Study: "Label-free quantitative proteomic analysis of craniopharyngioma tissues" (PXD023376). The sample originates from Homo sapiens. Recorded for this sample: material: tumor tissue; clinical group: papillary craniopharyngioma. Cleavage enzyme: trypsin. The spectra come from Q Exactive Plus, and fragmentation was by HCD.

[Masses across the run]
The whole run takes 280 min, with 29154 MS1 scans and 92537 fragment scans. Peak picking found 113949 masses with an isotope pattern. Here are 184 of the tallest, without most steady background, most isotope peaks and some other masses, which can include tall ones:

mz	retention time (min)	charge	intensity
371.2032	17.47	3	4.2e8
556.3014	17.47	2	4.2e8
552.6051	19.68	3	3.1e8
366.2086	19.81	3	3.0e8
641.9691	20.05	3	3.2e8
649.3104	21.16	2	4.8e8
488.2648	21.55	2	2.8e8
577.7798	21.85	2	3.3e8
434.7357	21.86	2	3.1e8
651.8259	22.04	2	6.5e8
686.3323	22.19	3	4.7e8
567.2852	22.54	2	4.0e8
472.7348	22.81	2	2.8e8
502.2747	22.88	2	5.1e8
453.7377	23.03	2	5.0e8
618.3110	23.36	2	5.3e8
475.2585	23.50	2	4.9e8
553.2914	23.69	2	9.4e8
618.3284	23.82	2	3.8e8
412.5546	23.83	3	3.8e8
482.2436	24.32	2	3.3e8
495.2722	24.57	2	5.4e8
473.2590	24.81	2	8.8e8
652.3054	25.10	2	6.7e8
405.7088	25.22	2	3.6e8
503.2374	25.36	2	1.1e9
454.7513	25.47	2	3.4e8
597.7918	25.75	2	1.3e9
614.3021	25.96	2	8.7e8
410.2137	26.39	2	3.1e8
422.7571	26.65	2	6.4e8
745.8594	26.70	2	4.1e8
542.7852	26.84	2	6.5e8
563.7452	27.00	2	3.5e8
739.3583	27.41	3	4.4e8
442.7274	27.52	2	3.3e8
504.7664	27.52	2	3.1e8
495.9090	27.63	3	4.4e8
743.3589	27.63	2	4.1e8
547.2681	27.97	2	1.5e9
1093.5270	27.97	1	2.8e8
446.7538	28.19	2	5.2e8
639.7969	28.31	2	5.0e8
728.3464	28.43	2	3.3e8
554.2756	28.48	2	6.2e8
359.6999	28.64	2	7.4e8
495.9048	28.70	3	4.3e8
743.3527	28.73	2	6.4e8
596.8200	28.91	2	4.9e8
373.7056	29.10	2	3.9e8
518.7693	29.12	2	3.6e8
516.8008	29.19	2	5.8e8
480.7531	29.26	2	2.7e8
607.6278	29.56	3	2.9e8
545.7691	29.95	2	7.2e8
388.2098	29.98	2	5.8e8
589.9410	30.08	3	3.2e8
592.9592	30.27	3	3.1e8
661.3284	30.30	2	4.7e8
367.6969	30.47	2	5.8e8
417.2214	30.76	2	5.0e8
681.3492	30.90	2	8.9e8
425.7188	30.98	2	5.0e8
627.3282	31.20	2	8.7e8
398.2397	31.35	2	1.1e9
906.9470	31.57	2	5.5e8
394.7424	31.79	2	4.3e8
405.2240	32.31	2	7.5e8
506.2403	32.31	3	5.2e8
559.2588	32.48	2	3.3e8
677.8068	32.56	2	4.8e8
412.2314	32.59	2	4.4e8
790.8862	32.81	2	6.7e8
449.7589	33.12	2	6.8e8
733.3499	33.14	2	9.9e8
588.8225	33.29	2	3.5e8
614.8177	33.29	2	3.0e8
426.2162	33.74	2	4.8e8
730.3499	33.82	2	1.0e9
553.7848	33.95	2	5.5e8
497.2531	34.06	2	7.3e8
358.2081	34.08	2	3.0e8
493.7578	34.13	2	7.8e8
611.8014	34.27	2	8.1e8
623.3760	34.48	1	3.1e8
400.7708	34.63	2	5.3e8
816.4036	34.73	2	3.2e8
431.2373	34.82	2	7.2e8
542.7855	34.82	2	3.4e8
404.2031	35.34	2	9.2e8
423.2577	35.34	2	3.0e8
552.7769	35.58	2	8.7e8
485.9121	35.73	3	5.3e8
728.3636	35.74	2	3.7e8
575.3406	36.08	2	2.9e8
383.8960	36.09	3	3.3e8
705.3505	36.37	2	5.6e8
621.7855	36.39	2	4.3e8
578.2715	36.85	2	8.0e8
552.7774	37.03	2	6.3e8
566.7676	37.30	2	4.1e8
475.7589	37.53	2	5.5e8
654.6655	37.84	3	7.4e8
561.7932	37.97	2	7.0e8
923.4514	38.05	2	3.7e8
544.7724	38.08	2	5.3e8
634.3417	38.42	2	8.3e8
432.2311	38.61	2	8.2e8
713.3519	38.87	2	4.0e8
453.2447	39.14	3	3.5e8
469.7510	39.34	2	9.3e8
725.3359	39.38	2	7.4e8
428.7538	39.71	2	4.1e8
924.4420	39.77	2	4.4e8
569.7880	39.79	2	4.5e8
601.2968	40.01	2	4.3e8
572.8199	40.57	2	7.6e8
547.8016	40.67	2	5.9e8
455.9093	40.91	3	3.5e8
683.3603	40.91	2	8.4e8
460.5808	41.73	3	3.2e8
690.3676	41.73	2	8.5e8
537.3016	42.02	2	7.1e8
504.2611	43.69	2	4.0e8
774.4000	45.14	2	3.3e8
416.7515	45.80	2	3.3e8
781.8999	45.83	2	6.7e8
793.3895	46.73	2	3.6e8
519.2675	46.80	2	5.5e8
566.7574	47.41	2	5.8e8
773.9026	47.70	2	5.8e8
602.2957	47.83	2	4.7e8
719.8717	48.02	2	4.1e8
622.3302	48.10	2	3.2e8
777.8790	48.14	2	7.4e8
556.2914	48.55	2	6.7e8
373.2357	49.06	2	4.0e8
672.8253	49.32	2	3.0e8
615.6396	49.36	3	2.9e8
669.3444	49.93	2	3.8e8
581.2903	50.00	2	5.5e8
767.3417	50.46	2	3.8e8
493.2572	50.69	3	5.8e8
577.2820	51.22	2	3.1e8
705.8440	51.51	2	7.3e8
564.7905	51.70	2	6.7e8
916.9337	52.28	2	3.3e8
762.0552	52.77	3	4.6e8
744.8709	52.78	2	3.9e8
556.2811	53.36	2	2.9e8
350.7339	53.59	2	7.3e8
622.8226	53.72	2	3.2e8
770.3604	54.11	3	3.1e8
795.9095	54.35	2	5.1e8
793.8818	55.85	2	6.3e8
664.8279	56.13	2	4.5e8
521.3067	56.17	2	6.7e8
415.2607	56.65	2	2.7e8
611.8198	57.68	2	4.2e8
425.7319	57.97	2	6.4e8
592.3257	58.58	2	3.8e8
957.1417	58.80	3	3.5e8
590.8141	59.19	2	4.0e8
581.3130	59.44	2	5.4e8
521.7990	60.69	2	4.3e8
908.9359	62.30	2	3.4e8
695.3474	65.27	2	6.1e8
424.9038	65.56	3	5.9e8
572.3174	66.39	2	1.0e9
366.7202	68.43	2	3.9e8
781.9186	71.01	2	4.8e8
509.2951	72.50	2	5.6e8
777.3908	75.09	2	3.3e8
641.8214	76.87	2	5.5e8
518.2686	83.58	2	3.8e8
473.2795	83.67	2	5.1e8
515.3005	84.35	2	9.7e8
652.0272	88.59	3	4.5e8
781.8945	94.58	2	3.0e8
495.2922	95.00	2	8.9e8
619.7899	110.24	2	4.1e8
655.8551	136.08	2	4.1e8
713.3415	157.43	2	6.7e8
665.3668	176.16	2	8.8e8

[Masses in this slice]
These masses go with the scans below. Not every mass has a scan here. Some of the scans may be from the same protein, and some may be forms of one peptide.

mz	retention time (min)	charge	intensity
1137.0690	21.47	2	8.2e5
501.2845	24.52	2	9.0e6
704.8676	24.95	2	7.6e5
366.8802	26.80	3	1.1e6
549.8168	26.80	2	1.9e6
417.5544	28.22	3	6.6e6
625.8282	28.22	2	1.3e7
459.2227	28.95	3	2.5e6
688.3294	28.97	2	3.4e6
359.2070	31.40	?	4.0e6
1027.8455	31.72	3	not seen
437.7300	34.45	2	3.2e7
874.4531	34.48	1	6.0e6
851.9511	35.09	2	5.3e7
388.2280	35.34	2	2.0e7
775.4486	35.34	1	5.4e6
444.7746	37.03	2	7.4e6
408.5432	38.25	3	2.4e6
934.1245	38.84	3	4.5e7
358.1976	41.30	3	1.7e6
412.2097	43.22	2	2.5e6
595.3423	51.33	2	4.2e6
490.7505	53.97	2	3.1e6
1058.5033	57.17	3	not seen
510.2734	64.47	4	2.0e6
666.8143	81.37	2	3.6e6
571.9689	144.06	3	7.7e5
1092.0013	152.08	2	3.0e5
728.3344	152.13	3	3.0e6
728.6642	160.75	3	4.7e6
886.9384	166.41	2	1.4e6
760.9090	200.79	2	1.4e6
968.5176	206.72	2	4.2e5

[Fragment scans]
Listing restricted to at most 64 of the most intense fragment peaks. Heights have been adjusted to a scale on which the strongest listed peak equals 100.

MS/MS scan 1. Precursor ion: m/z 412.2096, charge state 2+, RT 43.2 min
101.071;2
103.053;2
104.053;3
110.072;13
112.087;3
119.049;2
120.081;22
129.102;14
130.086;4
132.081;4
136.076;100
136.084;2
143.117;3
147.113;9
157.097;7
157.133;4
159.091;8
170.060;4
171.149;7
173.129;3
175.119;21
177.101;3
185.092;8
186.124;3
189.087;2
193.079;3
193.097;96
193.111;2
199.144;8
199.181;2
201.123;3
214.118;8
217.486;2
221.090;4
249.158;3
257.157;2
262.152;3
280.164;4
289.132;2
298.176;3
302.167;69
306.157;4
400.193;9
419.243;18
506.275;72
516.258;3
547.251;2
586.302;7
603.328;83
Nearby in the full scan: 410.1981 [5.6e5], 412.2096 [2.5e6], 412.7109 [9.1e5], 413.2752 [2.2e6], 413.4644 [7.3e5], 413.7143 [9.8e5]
Peptide matches:
* GYPSLMR: near certain
Identified fragments:
104.05 → imm M
112.09 → imm R-NH3
136.08 → imm Y
157.10 → internal PS-CO
173.13 → internal SL-CO
175.12 → y1
185.09 → internal PS
193.10 → a2
201.12 → internal SL
221.09 → b2
280.16 → internal PSL-H2O
289.13 → y2-NH3
298.18 → internal PSL
302.17 → y5²⁺
306.16 → y2
419.24 → y3
506.28 → y4
586.30 → y5-NH3
603.33 → y5

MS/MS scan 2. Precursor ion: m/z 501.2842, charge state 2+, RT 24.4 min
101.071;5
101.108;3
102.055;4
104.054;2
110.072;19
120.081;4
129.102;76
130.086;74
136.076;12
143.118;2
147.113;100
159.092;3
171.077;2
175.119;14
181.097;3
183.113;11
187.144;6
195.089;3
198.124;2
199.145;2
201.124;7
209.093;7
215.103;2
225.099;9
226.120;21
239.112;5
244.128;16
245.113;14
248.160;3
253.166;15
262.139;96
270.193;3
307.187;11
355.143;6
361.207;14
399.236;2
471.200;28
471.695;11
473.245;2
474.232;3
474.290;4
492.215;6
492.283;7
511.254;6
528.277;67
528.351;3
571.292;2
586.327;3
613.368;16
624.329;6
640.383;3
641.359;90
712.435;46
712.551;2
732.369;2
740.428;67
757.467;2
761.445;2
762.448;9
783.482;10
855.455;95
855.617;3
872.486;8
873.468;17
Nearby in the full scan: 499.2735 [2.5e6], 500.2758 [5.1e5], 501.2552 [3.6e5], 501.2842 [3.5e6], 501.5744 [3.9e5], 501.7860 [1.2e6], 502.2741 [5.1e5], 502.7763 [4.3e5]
Peptide matches:
* LREEIVDK: near certain
Identified fragments:
101.11 → imm K
102.06 → imm E
129.10 → y1-H2O
130.09 → y1-NH3
147.11 → y1
215.10 → internal VD
244.13 → y2-H2O
245.11 → y2-NH3
253.17 → b2-NH3
262.14 → y2
270.19 → b2
361.21 → y3
399.24 → b3
474.29 → y4
492.28 → precursor-H2O²⁺
511.25 → b4-NH3
528.28 → b4
613.37 → a5
624.33 → b5-NH3
641.36 → b5
712.44 → a6
732.37 → y6
740.43 → b6
855.46 → b7

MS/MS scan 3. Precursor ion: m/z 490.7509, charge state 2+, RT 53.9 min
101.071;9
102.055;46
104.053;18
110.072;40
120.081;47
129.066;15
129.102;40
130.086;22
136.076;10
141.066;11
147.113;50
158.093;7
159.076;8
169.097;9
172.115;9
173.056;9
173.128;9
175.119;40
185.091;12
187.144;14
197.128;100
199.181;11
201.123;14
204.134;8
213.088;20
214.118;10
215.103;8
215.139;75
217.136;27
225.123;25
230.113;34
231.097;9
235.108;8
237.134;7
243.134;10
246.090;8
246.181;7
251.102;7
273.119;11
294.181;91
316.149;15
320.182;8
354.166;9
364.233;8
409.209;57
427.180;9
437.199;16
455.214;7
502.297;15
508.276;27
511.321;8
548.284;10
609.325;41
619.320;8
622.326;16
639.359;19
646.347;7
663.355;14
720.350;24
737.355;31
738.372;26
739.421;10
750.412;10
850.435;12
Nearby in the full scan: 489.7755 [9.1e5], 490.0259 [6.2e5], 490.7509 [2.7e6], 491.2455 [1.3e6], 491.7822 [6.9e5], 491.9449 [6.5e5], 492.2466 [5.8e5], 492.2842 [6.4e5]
Peptide matches:
* ELETVDFK: near certain
Identified fragments:
102.06 → a1
120.08 → imm F
129.10 → y1-H2O
130.09 → y1-NH3
147.11 → y1
173.13 → internal TV-CO
201.12 → internal TV
213.09 → internal ET-H2O
215.10 → internal VD
215.14 → a2
225.12 → b2-H2O
231.10 → internal ET
243.13 → b2
294.18 → y2
316.15 → internal TVD
354.17 → b3-H2O
409.21 → y3
455.21 → b4-H2O
508.28 → y4
609.33 → y5
720.35 → y6-H2O
738.37 → y6
Looks chimeric with: IIHGNQIATNGVVHVIDR, 4+, precursor 489.78. Ions: y1 175.12, b3 364.23, y4 502.30, y5 639.36, b6 663.36

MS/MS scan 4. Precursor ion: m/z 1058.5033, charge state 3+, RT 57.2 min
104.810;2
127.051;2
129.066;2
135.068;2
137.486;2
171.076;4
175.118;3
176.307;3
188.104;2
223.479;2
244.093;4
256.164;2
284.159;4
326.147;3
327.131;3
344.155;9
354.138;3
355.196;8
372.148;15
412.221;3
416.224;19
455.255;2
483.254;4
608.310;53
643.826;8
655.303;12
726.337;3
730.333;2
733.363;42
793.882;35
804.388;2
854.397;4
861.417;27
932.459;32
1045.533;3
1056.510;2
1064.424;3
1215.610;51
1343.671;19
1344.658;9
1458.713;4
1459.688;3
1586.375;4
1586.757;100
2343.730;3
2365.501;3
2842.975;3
Peptide matches: unknown

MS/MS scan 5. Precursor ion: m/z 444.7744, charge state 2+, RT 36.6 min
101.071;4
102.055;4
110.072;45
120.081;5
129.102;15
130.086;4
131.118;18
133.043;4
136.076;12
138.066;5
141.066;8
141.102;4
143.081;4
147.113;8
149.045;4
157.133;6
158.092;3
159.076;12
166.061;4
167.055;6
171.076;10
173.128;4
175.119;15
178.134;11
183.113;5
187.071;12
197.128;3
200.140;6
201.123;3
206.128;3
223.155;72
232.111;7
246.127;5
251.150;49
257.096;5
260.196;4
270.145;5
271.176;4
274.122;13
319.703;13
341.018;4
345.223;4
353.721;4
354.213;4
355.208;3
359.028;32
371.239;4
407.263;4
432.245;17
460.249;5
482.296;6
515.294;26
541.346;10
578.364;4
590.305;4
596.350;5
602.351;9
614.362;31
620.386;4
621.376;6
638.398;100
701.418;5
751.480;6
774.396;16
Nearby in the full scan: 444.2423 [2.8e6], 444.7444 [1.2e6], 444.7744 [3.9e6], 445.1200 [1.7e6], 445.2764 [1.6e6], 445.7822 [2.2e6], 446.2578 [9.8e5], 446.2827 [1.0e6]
Peptide matches:
* HLPPLVGR: near certain
Identified fragments:
110.07 → imm H
158.09 → y1-NH3
175.12 → y1
223.16 → a2
251.15 → b2
271.18 → y5²⁺
319.70 → y6²⁺
407.26 → internal PPLV
541.35 → y5
621.38 → y6-NH3
638.40 → y6
751.48 → y7

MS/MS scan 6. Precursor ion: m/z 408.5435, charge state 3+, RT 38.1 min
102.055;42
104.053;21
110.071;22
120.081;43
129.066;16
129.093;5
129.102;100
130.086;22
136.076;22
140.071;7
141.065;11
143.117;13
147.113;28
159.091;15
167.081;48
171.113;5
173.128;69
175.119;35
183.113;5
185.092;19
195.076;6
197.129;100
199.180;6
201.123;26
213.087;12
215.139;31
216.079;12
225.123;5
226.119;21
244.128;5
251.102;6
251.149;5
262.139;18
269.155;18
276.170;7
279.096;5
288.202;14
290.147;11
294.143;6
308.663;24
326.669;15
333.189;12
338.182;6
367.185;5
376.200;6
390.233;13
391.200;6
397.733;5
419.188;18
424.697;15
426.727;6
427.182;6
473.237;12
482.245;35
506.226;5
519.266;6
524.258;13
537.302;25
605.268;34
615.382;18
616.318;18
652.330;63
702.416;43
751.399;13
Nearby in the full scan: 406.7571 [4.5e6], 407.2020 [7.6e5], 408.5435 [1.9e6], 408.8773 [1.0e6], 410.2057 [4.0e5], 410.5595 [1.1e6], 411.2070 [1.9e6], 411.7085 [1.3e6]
Relative to scan 3, this peptide measures about 243.12 Da heavier. The peaks in common include scan 3's y1. Moved by the same mass: scan 3's y2 to 537.30 (y4 here), y3 to 652.33 (y5 here), y4 to 751.40 (y6 here).
Peptide matches:
* ELETVDFKDK: near certain
Identified fragments:
102.06 → a1
120.08 → imm F
129.10 → y1-H2O
130.09 → y1-NH3
147.11 → y1
215.14 → a2
225.12 → b2-H2O
244.13 → y2-H2O
262.14 → y2
269.16 → y4²⁺
326.67 → y5²⁺
376.20 → y6²⁺
390.23 → y3
426.73 → y7²⁺
473.24 → b8-NH3²⁺
482.25 → y8-H2O²⁺
506.23 → internal DFKD
537.30 → y4
652.33 → y5
751.40 → y6

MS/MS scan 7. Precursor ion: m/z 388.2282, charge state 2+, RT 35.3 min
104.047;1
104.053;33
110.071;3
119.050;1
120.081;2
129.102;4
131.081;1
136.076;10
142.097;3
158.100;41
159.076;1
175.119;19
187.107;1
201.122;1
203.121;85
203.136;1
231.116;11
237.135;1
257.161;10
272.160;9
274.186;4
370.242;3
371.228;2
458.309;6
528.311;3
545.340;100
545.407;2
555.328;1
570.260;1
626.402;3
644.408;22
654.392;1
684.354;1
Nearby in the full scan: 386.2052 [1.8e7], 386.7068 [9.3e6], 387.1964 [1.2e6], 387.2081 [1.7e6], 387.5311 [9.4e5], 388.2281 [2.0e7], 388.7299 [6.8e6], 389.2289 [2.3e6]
Peptide matches:
* MVSAIVR: near certain
Identified fragments:
104.05 → imm M
131.08 → internal SA-CO
159.08 → internal SA
175.12 → y1
187.11 → internal VS
203.12 → a2
231.12 → b2
257.16 → y2-NH3
272.16 → internal SAI
274.19 → y2
370.24 → y3-NH3
371.23 → internal VSAI
458.31 → y4
528.31 → y5-NH3
545.34 → y5
626.40 → y6-H2O
644.41 → y6

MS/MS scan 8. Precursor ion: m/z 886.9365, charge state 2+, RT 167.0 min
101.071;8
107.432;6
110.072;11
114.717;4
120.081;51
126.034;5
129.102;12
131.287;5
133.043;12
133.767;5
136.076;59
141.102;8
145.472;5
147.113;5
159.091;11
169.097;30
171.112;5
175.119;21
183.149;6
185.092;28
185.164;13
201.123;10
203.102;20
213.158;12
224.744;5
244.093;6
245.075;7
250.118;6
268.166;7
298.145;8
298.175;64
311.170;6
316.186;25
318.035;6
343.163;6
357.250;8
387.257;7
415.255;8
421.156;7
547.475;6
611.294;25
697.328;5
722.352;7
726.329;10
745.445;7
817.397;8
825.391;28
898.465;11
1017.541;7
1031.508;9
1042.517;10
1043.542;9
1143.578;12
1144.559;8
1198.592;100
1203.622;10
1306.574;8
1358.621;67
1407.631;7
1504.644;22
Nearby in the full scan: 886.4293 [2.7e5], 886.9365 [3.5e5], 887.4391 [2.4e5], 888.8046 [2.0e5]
Peptide matches:
* TTLVC[+57.0215]PYLVDTGMFR: near certain
Identified fragments:
120.08 → imm F
133.04 → imm C(cam)
136.08 → imm Y
175.12 → y1
185.09 → b2-H2O
185.16 → internal LV-CO
203.10 → b2
213.16 → internal LV
298.18 → b3-H2O
316.19 → b3
387.26 → a4
415.26 → b4
421.16 → internal C[+57.0215]PY
611.29 → y5
726.33 → y6
817.40 → b7-H2O
825.39 → y7
1144.56 → b10-H2O
1198.59 → y10
1358.62 → y11

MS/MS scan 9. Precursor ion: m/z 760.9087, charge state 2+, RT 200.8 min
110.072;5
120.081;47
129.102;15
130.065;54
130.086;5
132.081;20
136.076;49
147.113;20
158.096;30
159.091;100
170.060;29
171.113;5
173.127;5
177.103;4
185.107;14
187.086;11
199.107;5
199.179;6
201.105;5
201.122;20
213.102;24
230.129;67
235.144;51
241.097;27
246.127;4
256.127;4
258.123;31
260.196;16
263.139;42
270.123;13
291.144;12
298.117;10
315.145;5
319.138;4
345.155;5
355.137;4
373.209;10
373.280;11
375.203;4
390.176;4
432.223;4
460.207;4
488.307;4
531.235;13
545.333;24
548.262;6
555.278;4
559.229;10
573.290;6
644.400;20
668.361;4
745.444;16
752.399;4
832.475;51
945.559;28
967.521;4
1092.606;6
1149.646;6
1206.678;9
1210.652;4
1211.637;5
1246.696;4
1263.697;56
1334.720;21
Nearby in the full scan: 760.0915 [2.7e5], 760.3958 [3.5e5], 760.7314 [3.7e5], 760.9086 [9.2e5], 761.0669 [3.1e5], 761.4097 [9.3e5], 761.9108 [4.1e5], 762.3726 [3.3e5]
Peptide matches:
* WAGGGFLSTVGDLLK: near certain
Identified fragments:
120.08 → imm F
129.10 → y1-H2O
130.09 → y1-NH3
147.11 → y1
159.09 → imm W
173.13 → internal LS-CO
201.12 → internal LS
230.13 → a2
258.12 → b2
260.20 → y2
315.15 → b3
319.14 → internal GGGF
373.28 → y3
375.20 → internal GGFL
488.31 → y4
545.33 → y5
644.40 → y6
745.44 → y7
752.40 → precursor-NH3²⁺
832.48 → y8
945.56 → y9
1149.65 → y11
1206.68 → y12
1263.70 → y13
1334.72 → y14

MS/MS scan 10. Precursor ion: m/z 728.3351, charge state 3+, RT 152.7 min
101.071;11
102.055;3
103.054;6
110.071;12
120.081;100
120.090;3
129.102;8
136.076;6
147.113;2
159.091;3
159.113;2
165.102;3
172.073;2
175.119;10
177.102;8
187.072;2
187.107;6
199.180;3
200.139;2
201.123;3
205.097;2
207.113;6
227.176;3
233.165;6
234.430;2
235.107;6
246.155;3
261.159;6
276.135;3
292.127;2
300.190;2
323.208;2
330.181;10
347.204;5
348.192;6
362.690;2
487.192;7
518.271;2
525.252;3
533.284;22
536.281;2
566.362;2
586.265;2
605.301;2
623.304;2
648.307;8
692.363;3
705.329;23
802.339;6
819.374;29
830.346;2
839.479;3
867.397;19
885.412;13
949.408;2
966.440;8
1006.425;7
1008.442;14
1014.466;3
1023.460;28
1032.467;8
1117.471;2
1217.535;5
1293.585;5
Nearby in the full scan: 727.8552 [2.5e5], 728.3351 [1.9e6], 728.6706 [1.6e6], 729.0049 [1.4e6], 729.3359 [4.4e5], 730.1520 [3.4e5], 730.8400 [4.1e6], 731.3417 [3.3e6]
Peptide matches:
* EGLVHSFDFQGFNGDWTAR: near certain
Identified fragments:
101.07 → imm Q
102.06 → a1
110.07 → imm H
120.08 → imm F
159.09 → imm W
165.10 → y3-H2O²⁺
172.07 → internal NG
175.12 → y1
177.10 → internal GF-CO
187.07 → b2
205.10 → internal GF
207.11 → internal SF-CO
235.11 → internal SF
246.16 → y2
276.14 → internal FQ
330.18 → y3-NH3
347.20 → y3
487.19 → internal HSFD
518.27 → b5-H2O
533.28 → y4
536.28 → b5
605.30 → b6-H2O
623.30 → b6
648.31 → y5
705.33 → y6
802.34 → y7-NH3
819.37 → y7
867.40 → b8-H2O
885.41 → b8
949.41 → y8-NH3
966.44 → y8
1006.43 → y9-NH3
1014.47 → b9-H2O
1023.46 → y9
1032.47 → b9
1217.54 → b11

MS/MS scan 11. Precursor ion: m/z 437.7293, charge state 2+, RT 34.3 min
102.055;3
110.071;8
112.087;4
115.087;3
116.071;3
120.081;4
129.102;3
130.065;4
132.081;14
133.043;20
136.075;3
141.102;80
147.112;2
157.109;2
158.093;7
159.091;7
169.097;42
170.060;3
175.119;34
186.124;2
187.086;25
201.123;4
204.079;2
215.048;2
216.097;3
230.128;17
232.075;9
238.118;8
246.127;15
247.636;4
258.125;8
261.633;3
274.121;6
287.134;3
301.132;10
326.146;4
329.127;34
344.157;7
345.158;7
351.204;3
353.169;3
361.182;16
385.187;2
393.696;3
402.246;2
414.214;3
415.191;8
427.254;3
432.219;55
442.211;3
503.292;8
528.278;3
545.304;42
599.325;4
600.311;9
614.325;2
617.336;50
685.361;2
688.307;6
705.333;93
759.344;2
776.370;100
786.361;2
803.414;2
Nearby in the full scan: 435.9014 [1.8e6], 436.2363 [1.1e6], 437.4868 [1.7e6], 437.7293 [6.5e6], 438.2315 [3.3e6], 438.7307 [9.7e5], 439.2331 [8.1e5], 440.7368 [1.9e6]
Peptide matches:
* AWNTNLR: near certain
Identified fragments:
112.09 → imm R-NH3
157.11 → y1-H2O
158.09 → y1-NH3
159.09 → imm W
175.12 → y1
230.13 → a2
258.13 → b2
393.70 → y6-NH3²⁺
402.25 → y3
503.29 → y4
599.33 → y5-H2O
600.31 → y5-NH3
617.34 → y5
803.41 → y6

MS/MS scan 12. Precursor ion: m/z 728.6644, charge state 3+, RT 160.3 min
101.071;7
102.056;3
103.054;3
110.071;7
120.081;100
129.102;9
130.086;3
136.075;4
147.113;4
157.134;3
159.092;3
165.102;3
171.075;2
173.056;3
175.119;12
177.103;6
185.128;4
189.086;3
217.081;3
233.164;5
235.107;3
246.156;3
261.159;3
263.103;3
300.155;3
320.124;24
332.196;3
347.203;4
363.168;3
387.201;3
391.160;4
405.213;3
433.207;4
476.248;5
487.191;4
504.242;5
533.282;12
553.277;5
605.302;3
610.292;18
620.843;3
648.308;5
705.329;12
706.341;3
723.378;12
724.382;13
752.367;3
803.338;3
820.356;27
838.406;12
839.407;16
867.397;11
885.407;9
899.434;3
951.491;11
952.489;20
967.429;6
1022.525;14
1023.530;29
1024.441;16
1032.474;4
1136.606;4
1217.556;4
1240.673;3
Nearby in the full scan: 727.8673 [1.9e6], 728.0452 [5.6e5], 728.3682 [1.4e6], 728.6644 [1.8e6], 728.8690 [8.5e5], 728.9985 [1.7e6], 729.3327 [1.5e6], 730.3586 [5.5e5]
Against scan 10, this peptide measures about 0.99 Da heavier. Recurring here: scan 10's b9, b11, y1, y2, y3, y4, y5 and y6. Moved by the same mass: that scan's y7 to 820.36, y8 to 967.43, y9 to 1024.44.
Peptide matches:
* EGLVHSFDFQGFN[+0.9840]GDWTAR: near certain
Identified fragments:
101.07 → imm Q
102.06 → a1
110.07 → imm H
120.08 → imm F
159.09 → imm W
165.10 → y3-H2O²⁺
173.06 → internal N[+0.9840]G
175.12 → y1
235.11 → internal SF
246.16 → y2
263.10 → internal FD
300.16 → b3
320.12 → internal GFN[+0.9840]
347.20 → y3
391.16 → internal DFQ
487.19 → internal HSFD
533.28 → y4
605.30 → b6-H2O
648.31 → y5
705.33 → y6
752.37 → b7-H2O
820.36 → y7
867.40 → b8-H2O
885.41 → b8
967.43 → y8
1024.44 → y9
1032.47 → b9
1217.56 → b11

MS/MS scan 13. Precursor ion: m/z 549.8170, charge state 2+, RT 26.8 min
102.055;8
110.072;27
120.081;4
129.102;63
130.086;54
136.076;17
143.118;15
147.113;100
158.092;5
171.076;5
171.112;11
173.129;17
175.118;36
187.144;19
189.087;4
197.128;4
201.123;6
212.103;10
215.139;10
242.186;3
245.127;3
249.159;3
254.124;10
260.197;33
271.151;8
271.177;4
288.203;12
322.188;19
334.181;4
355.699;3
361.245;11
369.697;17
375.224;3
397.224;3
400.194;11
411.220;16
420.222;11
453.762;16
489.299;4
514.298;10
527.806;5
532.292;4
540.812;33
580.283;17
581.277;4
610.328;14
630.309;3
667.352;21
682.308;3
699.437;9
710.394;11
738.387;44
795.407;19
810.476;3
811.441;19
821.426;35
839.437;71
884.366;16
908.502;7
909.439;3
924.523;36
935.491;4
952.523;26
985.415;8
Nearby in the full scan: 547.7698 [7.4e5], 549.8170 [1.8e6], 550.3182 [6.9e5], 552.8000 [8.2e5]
Peptide matches:
* NREPLGATIK: near certain
Identified fragments:
102.06 → imm E
129.10 → y1-H2O
130.09 → y1-NH3
143.12 → internal LG-CO
147.11 → y1
171.11 → internal LG
187.14 → internal TI-CO
197.13 → internal TI-H2O
215.14 → internal TI
242.19 → y2-H2O
254.12 → b2-NH3
260.20 → y2
271.15 → b2
334.18 → b6²⁺
361.25 → y3
369.70 → b7²⁺
400.19 → b3
411.22 → b8-H2O²⁺
420.22 → b8²⁺
489.30 → y5
540.81 → precursor-H2O²⁺
610.33 → b5
667.35 → b6
699.44 → y7
710.39 → a7
738.39 → b7
810.48 → y8-H2O
811.44 → a8
821.43 → b8-H2O
839.44 → b8
924.52 → a9
935.49 → b9-NH3
952.52 → b9

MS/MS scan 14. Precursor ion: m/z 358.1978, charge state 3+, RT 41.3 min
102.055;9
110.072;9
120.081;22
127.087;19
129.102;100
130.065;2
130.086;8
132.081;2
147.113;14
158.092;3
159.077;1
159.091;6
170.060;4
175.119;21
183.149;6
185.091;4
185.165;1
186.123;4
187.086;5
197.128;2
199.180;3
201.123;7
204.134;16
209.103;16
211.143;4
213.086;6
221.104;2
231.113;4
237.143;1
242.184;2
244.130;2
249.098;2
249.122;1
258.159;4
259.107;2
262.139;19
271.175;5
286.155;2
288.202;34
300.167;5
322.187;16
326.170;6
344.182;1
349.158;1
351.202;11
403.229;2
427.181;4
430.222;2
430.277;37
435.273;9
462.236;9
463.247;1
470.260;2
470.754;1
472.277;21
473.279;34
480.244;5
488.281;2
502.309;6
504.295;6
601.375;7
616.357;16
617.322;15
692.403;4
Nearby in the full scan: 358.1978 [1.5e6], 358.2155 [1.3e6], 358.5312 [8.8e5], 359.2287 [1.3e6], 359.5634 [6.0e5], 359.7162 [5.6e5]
Peptide matches:
* AHLLSAEFGK: near certain
Identified fragments:
102.06 → imm E
110.07 → imm H
120.08 → imm F
129.10 → y1-H2O
130.09 → y1-NH3
147.11 → y1
186.12 → y2-H2O
204.13 → y2
209.10 → b2
322.19 → b3
351.20 → y3
435.27 → b4
462.24 → y4-H2O
480.24 → y4
504.30 → b5-H2O

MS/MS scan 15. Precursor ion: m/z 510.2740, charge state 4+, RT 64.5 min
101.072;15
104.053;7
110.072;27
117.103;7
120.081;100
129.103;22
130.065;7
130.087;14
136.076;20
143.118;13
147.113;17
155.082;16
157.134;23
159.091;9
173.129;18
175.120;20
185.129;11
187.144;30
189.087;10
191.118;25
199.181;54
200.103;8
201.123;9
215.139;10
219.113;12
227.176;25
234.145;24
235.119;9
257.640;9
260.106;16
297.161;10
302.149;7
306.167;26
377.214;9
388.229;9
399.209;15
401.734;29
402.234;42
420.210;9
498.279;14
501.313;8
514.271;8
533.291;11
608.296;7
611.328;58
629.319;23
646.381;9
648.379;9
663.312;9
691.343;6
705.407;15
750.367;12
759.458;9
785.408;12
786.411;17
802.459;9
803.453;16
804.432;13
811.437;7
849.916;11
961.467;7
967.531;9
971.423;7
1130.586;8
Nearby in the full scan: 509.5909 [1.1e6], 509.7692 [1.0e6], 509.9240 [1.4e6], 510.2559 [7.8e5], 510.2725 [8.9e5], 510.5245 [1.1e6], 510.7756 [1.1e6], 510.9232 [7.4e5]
Peptide matches:
* LLISDTQHYGVTVPHTTR: near certain
Identified fragments:
101.07 → imm Q
110.07 → imm H
136.08 → imm Y
175.12 → y1
199.18 → a2
227.18 → b2
257.64 → y4²⁺
297.16 → y5-H2O²⁺
306.17 → y5²⁺
377.21 → y3
514.27 → y4
611.33 → y5
811.44 → y7
849.92 → y15²⁺
967.53 → y9
1130.59 → y10

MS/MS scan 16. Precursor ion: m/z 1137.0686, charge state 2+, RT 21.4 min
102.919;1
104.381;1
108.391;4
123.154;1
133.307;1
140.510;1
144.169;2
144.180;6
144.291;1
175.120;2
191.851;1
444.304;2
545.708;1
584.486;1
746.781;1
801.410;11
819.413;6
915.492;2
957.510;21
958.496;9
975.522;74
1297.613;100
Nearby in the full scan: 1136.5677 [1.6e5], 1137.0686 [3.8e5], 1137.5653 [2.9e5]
Peptide matches: none found

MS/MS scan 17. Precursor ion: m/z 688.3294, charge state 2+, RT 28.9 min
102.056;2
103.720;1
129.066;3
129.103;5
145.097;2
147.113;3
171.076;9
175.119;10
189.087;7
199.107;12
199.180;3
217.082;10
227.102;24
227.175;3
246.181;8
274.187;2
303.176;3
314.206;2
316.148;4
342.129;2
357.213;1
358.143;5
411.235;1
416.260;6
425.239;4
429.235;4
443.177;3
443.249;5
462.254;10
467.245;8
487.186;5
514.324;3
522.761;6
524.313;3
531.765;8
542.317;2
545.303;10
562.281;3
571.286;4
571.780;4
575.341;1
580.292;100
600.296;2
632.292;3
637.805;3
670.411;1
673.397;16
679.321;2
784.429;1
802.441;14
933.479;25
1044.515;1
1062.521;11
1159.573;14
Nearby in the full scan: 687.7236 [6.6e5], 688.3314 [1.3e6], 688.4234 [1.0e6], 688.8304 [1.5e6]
Peptide matches:
* TDPEMEKELQR: near certain
Identified fragments:
102.06 → imm E
175.12 → y1
189.09 → a2
199.11 → internal PE-CO
217.08 → b2
227.10 → internal PE
303.18 → y2
342.13 → internal DPE
358.14 → internal PEM
416.26 → y3
443.18 → b4
467.25 → y7²⁺
487.19 → internal PEME
522.76 → y8-H2O²⁺
531.77 → y8²⁺
545.30 → y4
571.29 → y9-H2O²⁺
571.78 → y9-NH3²⁺
580.29 → y9²⁺
637.81 → y10²⁺
673.40 → y5
679.32 → precursor-H2O²⁺
784.43 → y6-H2O
802.44 → y6
933.48 → y7
1044.52 → y8-H2O
1062.52 → y8
1159.57 → y9

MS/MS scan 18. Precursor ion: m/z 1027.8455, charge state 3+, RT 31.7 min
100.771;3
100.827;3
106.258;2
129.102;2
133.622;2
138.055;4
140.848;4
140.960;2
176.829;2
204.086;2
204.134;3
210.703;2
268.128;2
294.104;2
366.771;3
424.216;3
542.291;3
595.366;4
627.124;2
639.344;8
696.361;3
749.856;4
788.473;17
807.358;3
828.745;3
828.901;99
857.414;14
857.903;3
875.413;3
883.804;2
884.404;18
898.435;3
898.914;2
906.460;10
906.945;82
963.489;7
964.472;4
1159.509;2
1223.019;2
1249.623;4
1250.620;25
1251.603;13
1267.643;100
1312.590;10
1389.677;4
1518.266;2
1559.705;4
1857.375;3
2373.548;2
Peptide matches:
* AQNITAPESEAIC[+57.0215]WQLLSRC[+57.0215]FRSWR selected as M+2: toss-up
Identified fragments:
696.36 → b7
1249.62 → y9-H2O
1250.62 → y9-NH3
1267.64 → y9

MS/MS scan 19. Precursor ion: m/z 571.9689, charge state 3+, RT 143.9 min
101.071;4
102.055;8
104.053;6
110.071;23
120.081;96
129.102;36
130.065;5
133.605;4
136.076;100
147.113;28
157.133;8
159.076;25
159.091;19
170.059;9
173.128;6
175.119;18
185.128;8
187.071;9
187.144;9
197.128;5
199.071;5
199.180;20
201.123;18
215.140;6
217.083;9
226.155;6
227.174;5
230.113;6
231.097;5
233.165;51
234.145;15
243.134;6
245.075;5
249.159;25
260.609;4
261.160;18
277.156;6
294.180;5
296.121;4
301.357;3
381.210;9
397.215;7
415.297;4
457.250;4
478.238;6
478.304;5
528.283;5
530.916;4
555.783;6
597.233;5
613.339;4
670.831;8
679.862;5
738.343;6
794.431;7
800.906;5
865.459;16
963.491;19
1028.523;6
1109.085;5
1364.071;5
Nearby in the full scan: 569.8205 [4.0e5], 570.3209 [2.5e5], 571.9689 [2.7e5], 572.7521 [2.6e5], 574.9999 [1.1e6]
Peptide matches:
* LFITEFPKPEFMSK: near certain
Identified fragments:
102.06 → imm E
104.05 → imm M
120.08 → imm F
129.10 → y1-H2O
147.11 → y1
233.17 → a2
234.15 → y2
261.16 → b2
555.78 → y9²⁺
670.83 → y11²⁺
738.34 → y6
800.91 → y13²⁺
963.49 → y8

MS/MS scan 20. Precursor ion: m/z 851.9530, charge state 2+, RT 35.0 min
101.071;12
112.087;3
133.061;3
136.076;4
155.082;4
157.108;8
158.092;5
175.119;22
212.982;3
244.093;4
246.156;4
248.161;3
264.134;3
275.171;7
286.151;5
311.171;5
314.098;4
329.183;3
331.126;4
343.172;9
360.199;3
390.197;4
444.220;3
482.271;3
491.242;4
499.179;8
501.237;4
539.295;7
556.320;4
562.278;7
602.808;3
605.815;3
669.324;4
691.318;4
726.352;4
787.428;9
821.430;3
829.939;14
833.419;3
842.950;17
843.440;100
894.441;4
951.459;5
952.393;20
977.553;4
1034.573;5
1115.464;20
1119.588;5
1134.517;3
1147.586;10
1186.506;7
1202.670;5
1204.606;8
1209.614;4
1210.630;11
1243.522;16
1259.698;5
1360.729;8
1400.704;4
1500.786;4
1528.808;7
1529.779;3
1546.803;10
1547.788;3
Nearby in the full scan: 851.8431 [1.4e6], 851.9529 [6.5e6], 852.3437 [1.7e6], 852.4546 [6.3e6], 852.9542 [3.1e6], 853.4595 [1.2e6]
Peptide matches:
* GRFHGGNLFFLPGGAR: likely
Identified fragments:
112.09 → imm R-NH3
157.11 → y1-H2O
158.09 → y1-NH3
175.12 → y1
246.16 → y2
286.15 → y3-NH3
343.17 → y4-NH3
360.20 → y4
726.35 → b7
821.43 → b8-H2O
842.95 → precursor-H2O²⁺
843.44 → precursor-NH3²⁺
977.55 → y9
1400.70 → b13
Looks chimeric with: ESDQGAYTC[+57.0215]EAMNAR, 2+, precursor 851.84. Ions: y4 491.24, y5 562.28, y6 691.32, y8 952.39, y9 1115.46, y11 1243.52

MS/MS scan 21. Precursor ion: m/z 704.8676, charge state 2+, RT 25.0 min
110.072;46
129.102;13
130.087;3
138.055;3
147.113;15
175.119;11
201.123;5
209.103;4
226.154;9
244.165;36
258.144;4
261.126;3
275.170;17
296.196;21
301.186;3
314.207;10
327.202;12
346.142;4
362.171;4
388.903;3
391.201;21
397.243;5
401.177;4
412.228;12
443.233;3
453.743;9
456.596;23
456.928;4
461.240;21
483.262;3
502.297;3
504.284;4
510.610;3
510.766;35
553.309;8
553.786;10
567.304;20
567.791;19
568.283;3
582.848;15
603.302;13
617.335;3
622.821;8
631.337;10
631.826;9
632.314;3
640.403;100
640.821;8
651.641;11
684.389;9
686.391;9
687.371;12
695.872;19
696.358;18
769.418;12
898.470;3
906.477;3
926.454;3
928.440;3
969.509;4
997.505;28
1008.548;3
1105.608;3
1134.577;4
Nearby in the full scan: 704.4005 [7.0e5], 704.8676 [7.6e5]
Peptide matches:
* REDLLNNAAHAGK: near certain
Identified fragments:
110.07 → imm H
129.10 → y1-H2O
130.09 → y1-NH3
147.11 → y1
258.14 → y3-NH3
275.17 → y3
401.18 → b3
412.23 → y4
483.26 → y5
553.79 → y11-NH3²⁺
567.79 → b10²⁺
603.30 → b11²⁺
622.82 → b12-H2O²⁺
631.83 → b12²⁺
695.87 → precursor-H2O²⁺
696.36 → precursor-NH3²⁺
898.47 → a8
926.45 → b8
969.51 → a9
997.51 → b9
1008.55 → y10
1134.58 → b10

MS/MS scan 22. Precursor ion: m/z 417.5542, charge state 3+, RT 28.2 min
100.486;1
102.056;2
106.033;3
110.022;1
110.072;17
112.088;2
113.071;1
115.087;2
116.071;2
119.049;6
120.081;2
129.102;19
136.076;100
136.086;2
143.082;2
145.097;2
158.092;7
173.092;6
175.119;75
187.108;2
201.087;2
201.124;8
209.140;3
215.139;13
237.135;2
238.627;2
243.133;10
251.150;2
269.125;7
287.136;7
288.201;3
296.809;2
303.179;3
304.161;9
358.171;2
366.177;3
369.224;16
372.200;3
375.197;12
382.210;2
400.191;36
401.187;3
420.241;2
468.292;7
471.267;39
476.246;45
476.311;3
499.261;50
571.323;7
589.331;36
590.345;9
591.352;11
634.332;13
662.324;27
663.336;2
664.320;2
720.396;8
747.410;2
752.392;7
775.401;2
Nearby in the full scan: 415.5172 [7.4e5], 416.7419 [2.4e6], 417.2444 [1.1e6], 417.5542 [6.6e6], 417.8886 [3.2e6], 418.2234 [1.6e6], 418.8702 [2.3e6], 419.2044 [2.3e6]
Peptide matches:
* RENVYLTAER: near certain
Identified fragments:
102.06 → imm E
112.09 → imm R-NH3
136.08 → imm Y
145.10 → internal TA-CO
158.09 → y1-NH3
173.09 → internal TA
175.12 → y1
201.09 → internal AE
215.14 → internal LT
238.63 → y4²⁺
269.13 → b2-NH3
287.14 → y2-NH3
304.16 → y2
358.17 → y3-NH3
372.20 → a3
375.20 → y3
400.19 → b3
471.27 → a4
476.25 → y4
499.26 → b4
571.32 → y5-H2O
589.33 → y5
634.33 → a5
662.32 → b5
747.41 → a6
752.39 → y6
775.40 → b6

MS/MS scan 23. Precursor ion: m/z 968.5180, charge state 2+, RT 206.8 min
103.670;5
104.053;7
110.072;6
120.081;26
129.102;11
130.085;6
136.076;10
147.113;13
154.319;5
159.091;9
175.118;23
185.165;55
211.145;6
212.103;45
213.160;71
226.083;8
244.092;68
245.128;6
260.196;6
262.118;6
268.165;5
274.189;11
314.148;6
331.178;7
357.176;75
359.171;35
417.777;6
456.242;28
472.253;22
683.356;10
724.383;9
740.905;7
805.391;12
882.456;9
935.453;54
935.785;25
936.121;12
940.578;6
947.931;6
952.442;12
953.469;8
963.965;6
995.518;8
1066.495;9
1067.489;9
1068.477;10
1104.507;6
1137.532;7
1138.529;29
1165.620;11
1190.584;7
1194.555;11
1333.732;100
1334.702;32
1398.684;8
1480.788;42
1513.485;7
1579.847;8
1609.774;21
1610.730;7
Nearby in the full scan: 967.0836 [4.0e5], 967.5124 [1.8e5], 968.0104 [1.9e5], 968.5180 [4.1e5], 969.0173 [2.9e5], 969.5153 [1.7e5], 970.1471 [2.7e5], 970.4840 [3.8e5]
Peptide matches:
* NEIVFPAGILQAPFYTR: near certain
Identified fragments:
120.08 → imm F
136.08 → imm Y
175.12 → y1
226.08 → b2-H2O
244.09 → b2
357.18 → b3
456.24 → b4
683.36 → y5
740.91 → y13²⁺
882.46 → y7
995.52 → y8
1165.62 → y10
1333.73 → y12
1480.79 → y13
1579.85 → y14

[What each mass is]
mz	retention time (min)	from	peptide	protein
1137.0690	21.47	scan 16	unlabelled	-
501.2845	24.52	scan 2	LREEIVDK	PPL
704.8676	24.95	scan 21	REDLLNNAAHAGK	ABAT
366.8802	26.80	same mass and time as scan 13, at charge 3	NREPLGATIK	MPP7
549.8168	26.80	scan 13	NREPLGATIK	MPP7
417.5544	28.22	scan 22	RENVYLTAER	RDH10
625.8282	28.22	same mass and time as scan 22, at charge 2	RENVYLTAER	RDH10
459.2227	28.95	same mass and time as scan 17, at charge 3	TDPEMEKELQR	PPL
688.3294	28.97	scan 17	TDPEMEKELQR	PPL
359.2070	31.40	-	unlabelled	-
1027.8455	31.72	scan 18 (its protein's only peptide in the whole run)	AQNITAPESEAIC[+57.0215]WQLLSRC[+57.0215]FRSWR selected as M+2 (uncertain)	C1orf167, if the peptide is right (rests on one peptide)
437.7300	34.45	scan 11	AWNTNLR	RHCG
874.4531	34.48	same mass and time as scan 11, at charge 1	AWNTNLR	RHCG
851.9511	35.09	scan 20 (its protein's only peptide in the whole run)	GRFHGGNLFFLPGGAR (uncertain)	GFER, if the peptide is right (rests on one peptide)
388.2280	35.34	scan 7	MVSAIVR	CTNNB1
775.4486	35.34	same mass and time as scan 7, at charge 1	MVSAIVR	CTNNB1
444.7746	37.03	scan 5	HLPPLVGR	SFXN3
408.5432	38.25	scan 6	ELETVDFKDK	SERPINB5
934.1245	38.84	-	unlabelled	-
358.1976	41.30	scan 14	AHLLSAEFGK	SPTB
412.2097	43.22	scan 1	GYPSLMR	TRIM29
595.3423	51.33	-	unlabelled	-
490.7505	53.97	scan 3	ELETVDFK	SERPINB5
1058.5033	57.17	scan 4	unlabelled	-
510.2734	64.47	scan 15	LLISDTQHYGVTVPHTTR	MPP7
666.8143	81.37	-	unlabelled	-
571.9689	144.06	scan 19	LFITEFPKPEFMSK	PRKAG1
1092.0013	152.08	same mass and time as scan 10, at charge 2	EGLVHSFDFQGFNGDWTAR	RHCG
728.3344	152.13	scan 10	EGLVHSFDFQGFNGDWTAR	RHCG
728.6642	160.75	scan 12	EGLVHSFDFQGFN[+0.9840]GDWTAR	RHCG
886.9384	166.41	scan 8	TTLVC[+57.0215]PYLVDTGMFR	RDH10
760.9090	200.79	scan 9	WAGGGFLSTVGDLLK	LACTB
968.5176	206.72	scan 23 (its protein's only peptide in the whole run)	NEIVFPAGILQAPFYTR	ECE1 (rests on one peptide)

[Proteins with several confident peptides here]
- Scans 2 and 17: 2 peptides of Periplakin (PPL, O60437). These scans cover residues 1240-1258 of its 1756 residues.
- Scans 3 and 6: 2 peptides of Serpin B5 (SERPINB5, P36952). These scans cover residues 115-124 of its 375 residues.
- Scans 8 and 22: 2 peptides of Retinol dehydrogenase 10 (RDH10, Q8IZV5). These scans cover residues 122-131 and 238-252 of its 341 residues.
- Scans 10, 11 and 12: 2 peptides of Ammonium transporter Rh type C (RHCG, Q9UBD6). These scans cover residues 2-8 and 370-388 of its 479 residues.
- Scans 13 and 15: 2 peptides of MAGUK p55 subfamily member 7 (MPP7, Q5T2T1). These scans cover residues 145-154 and 388-405 of its 576 residues.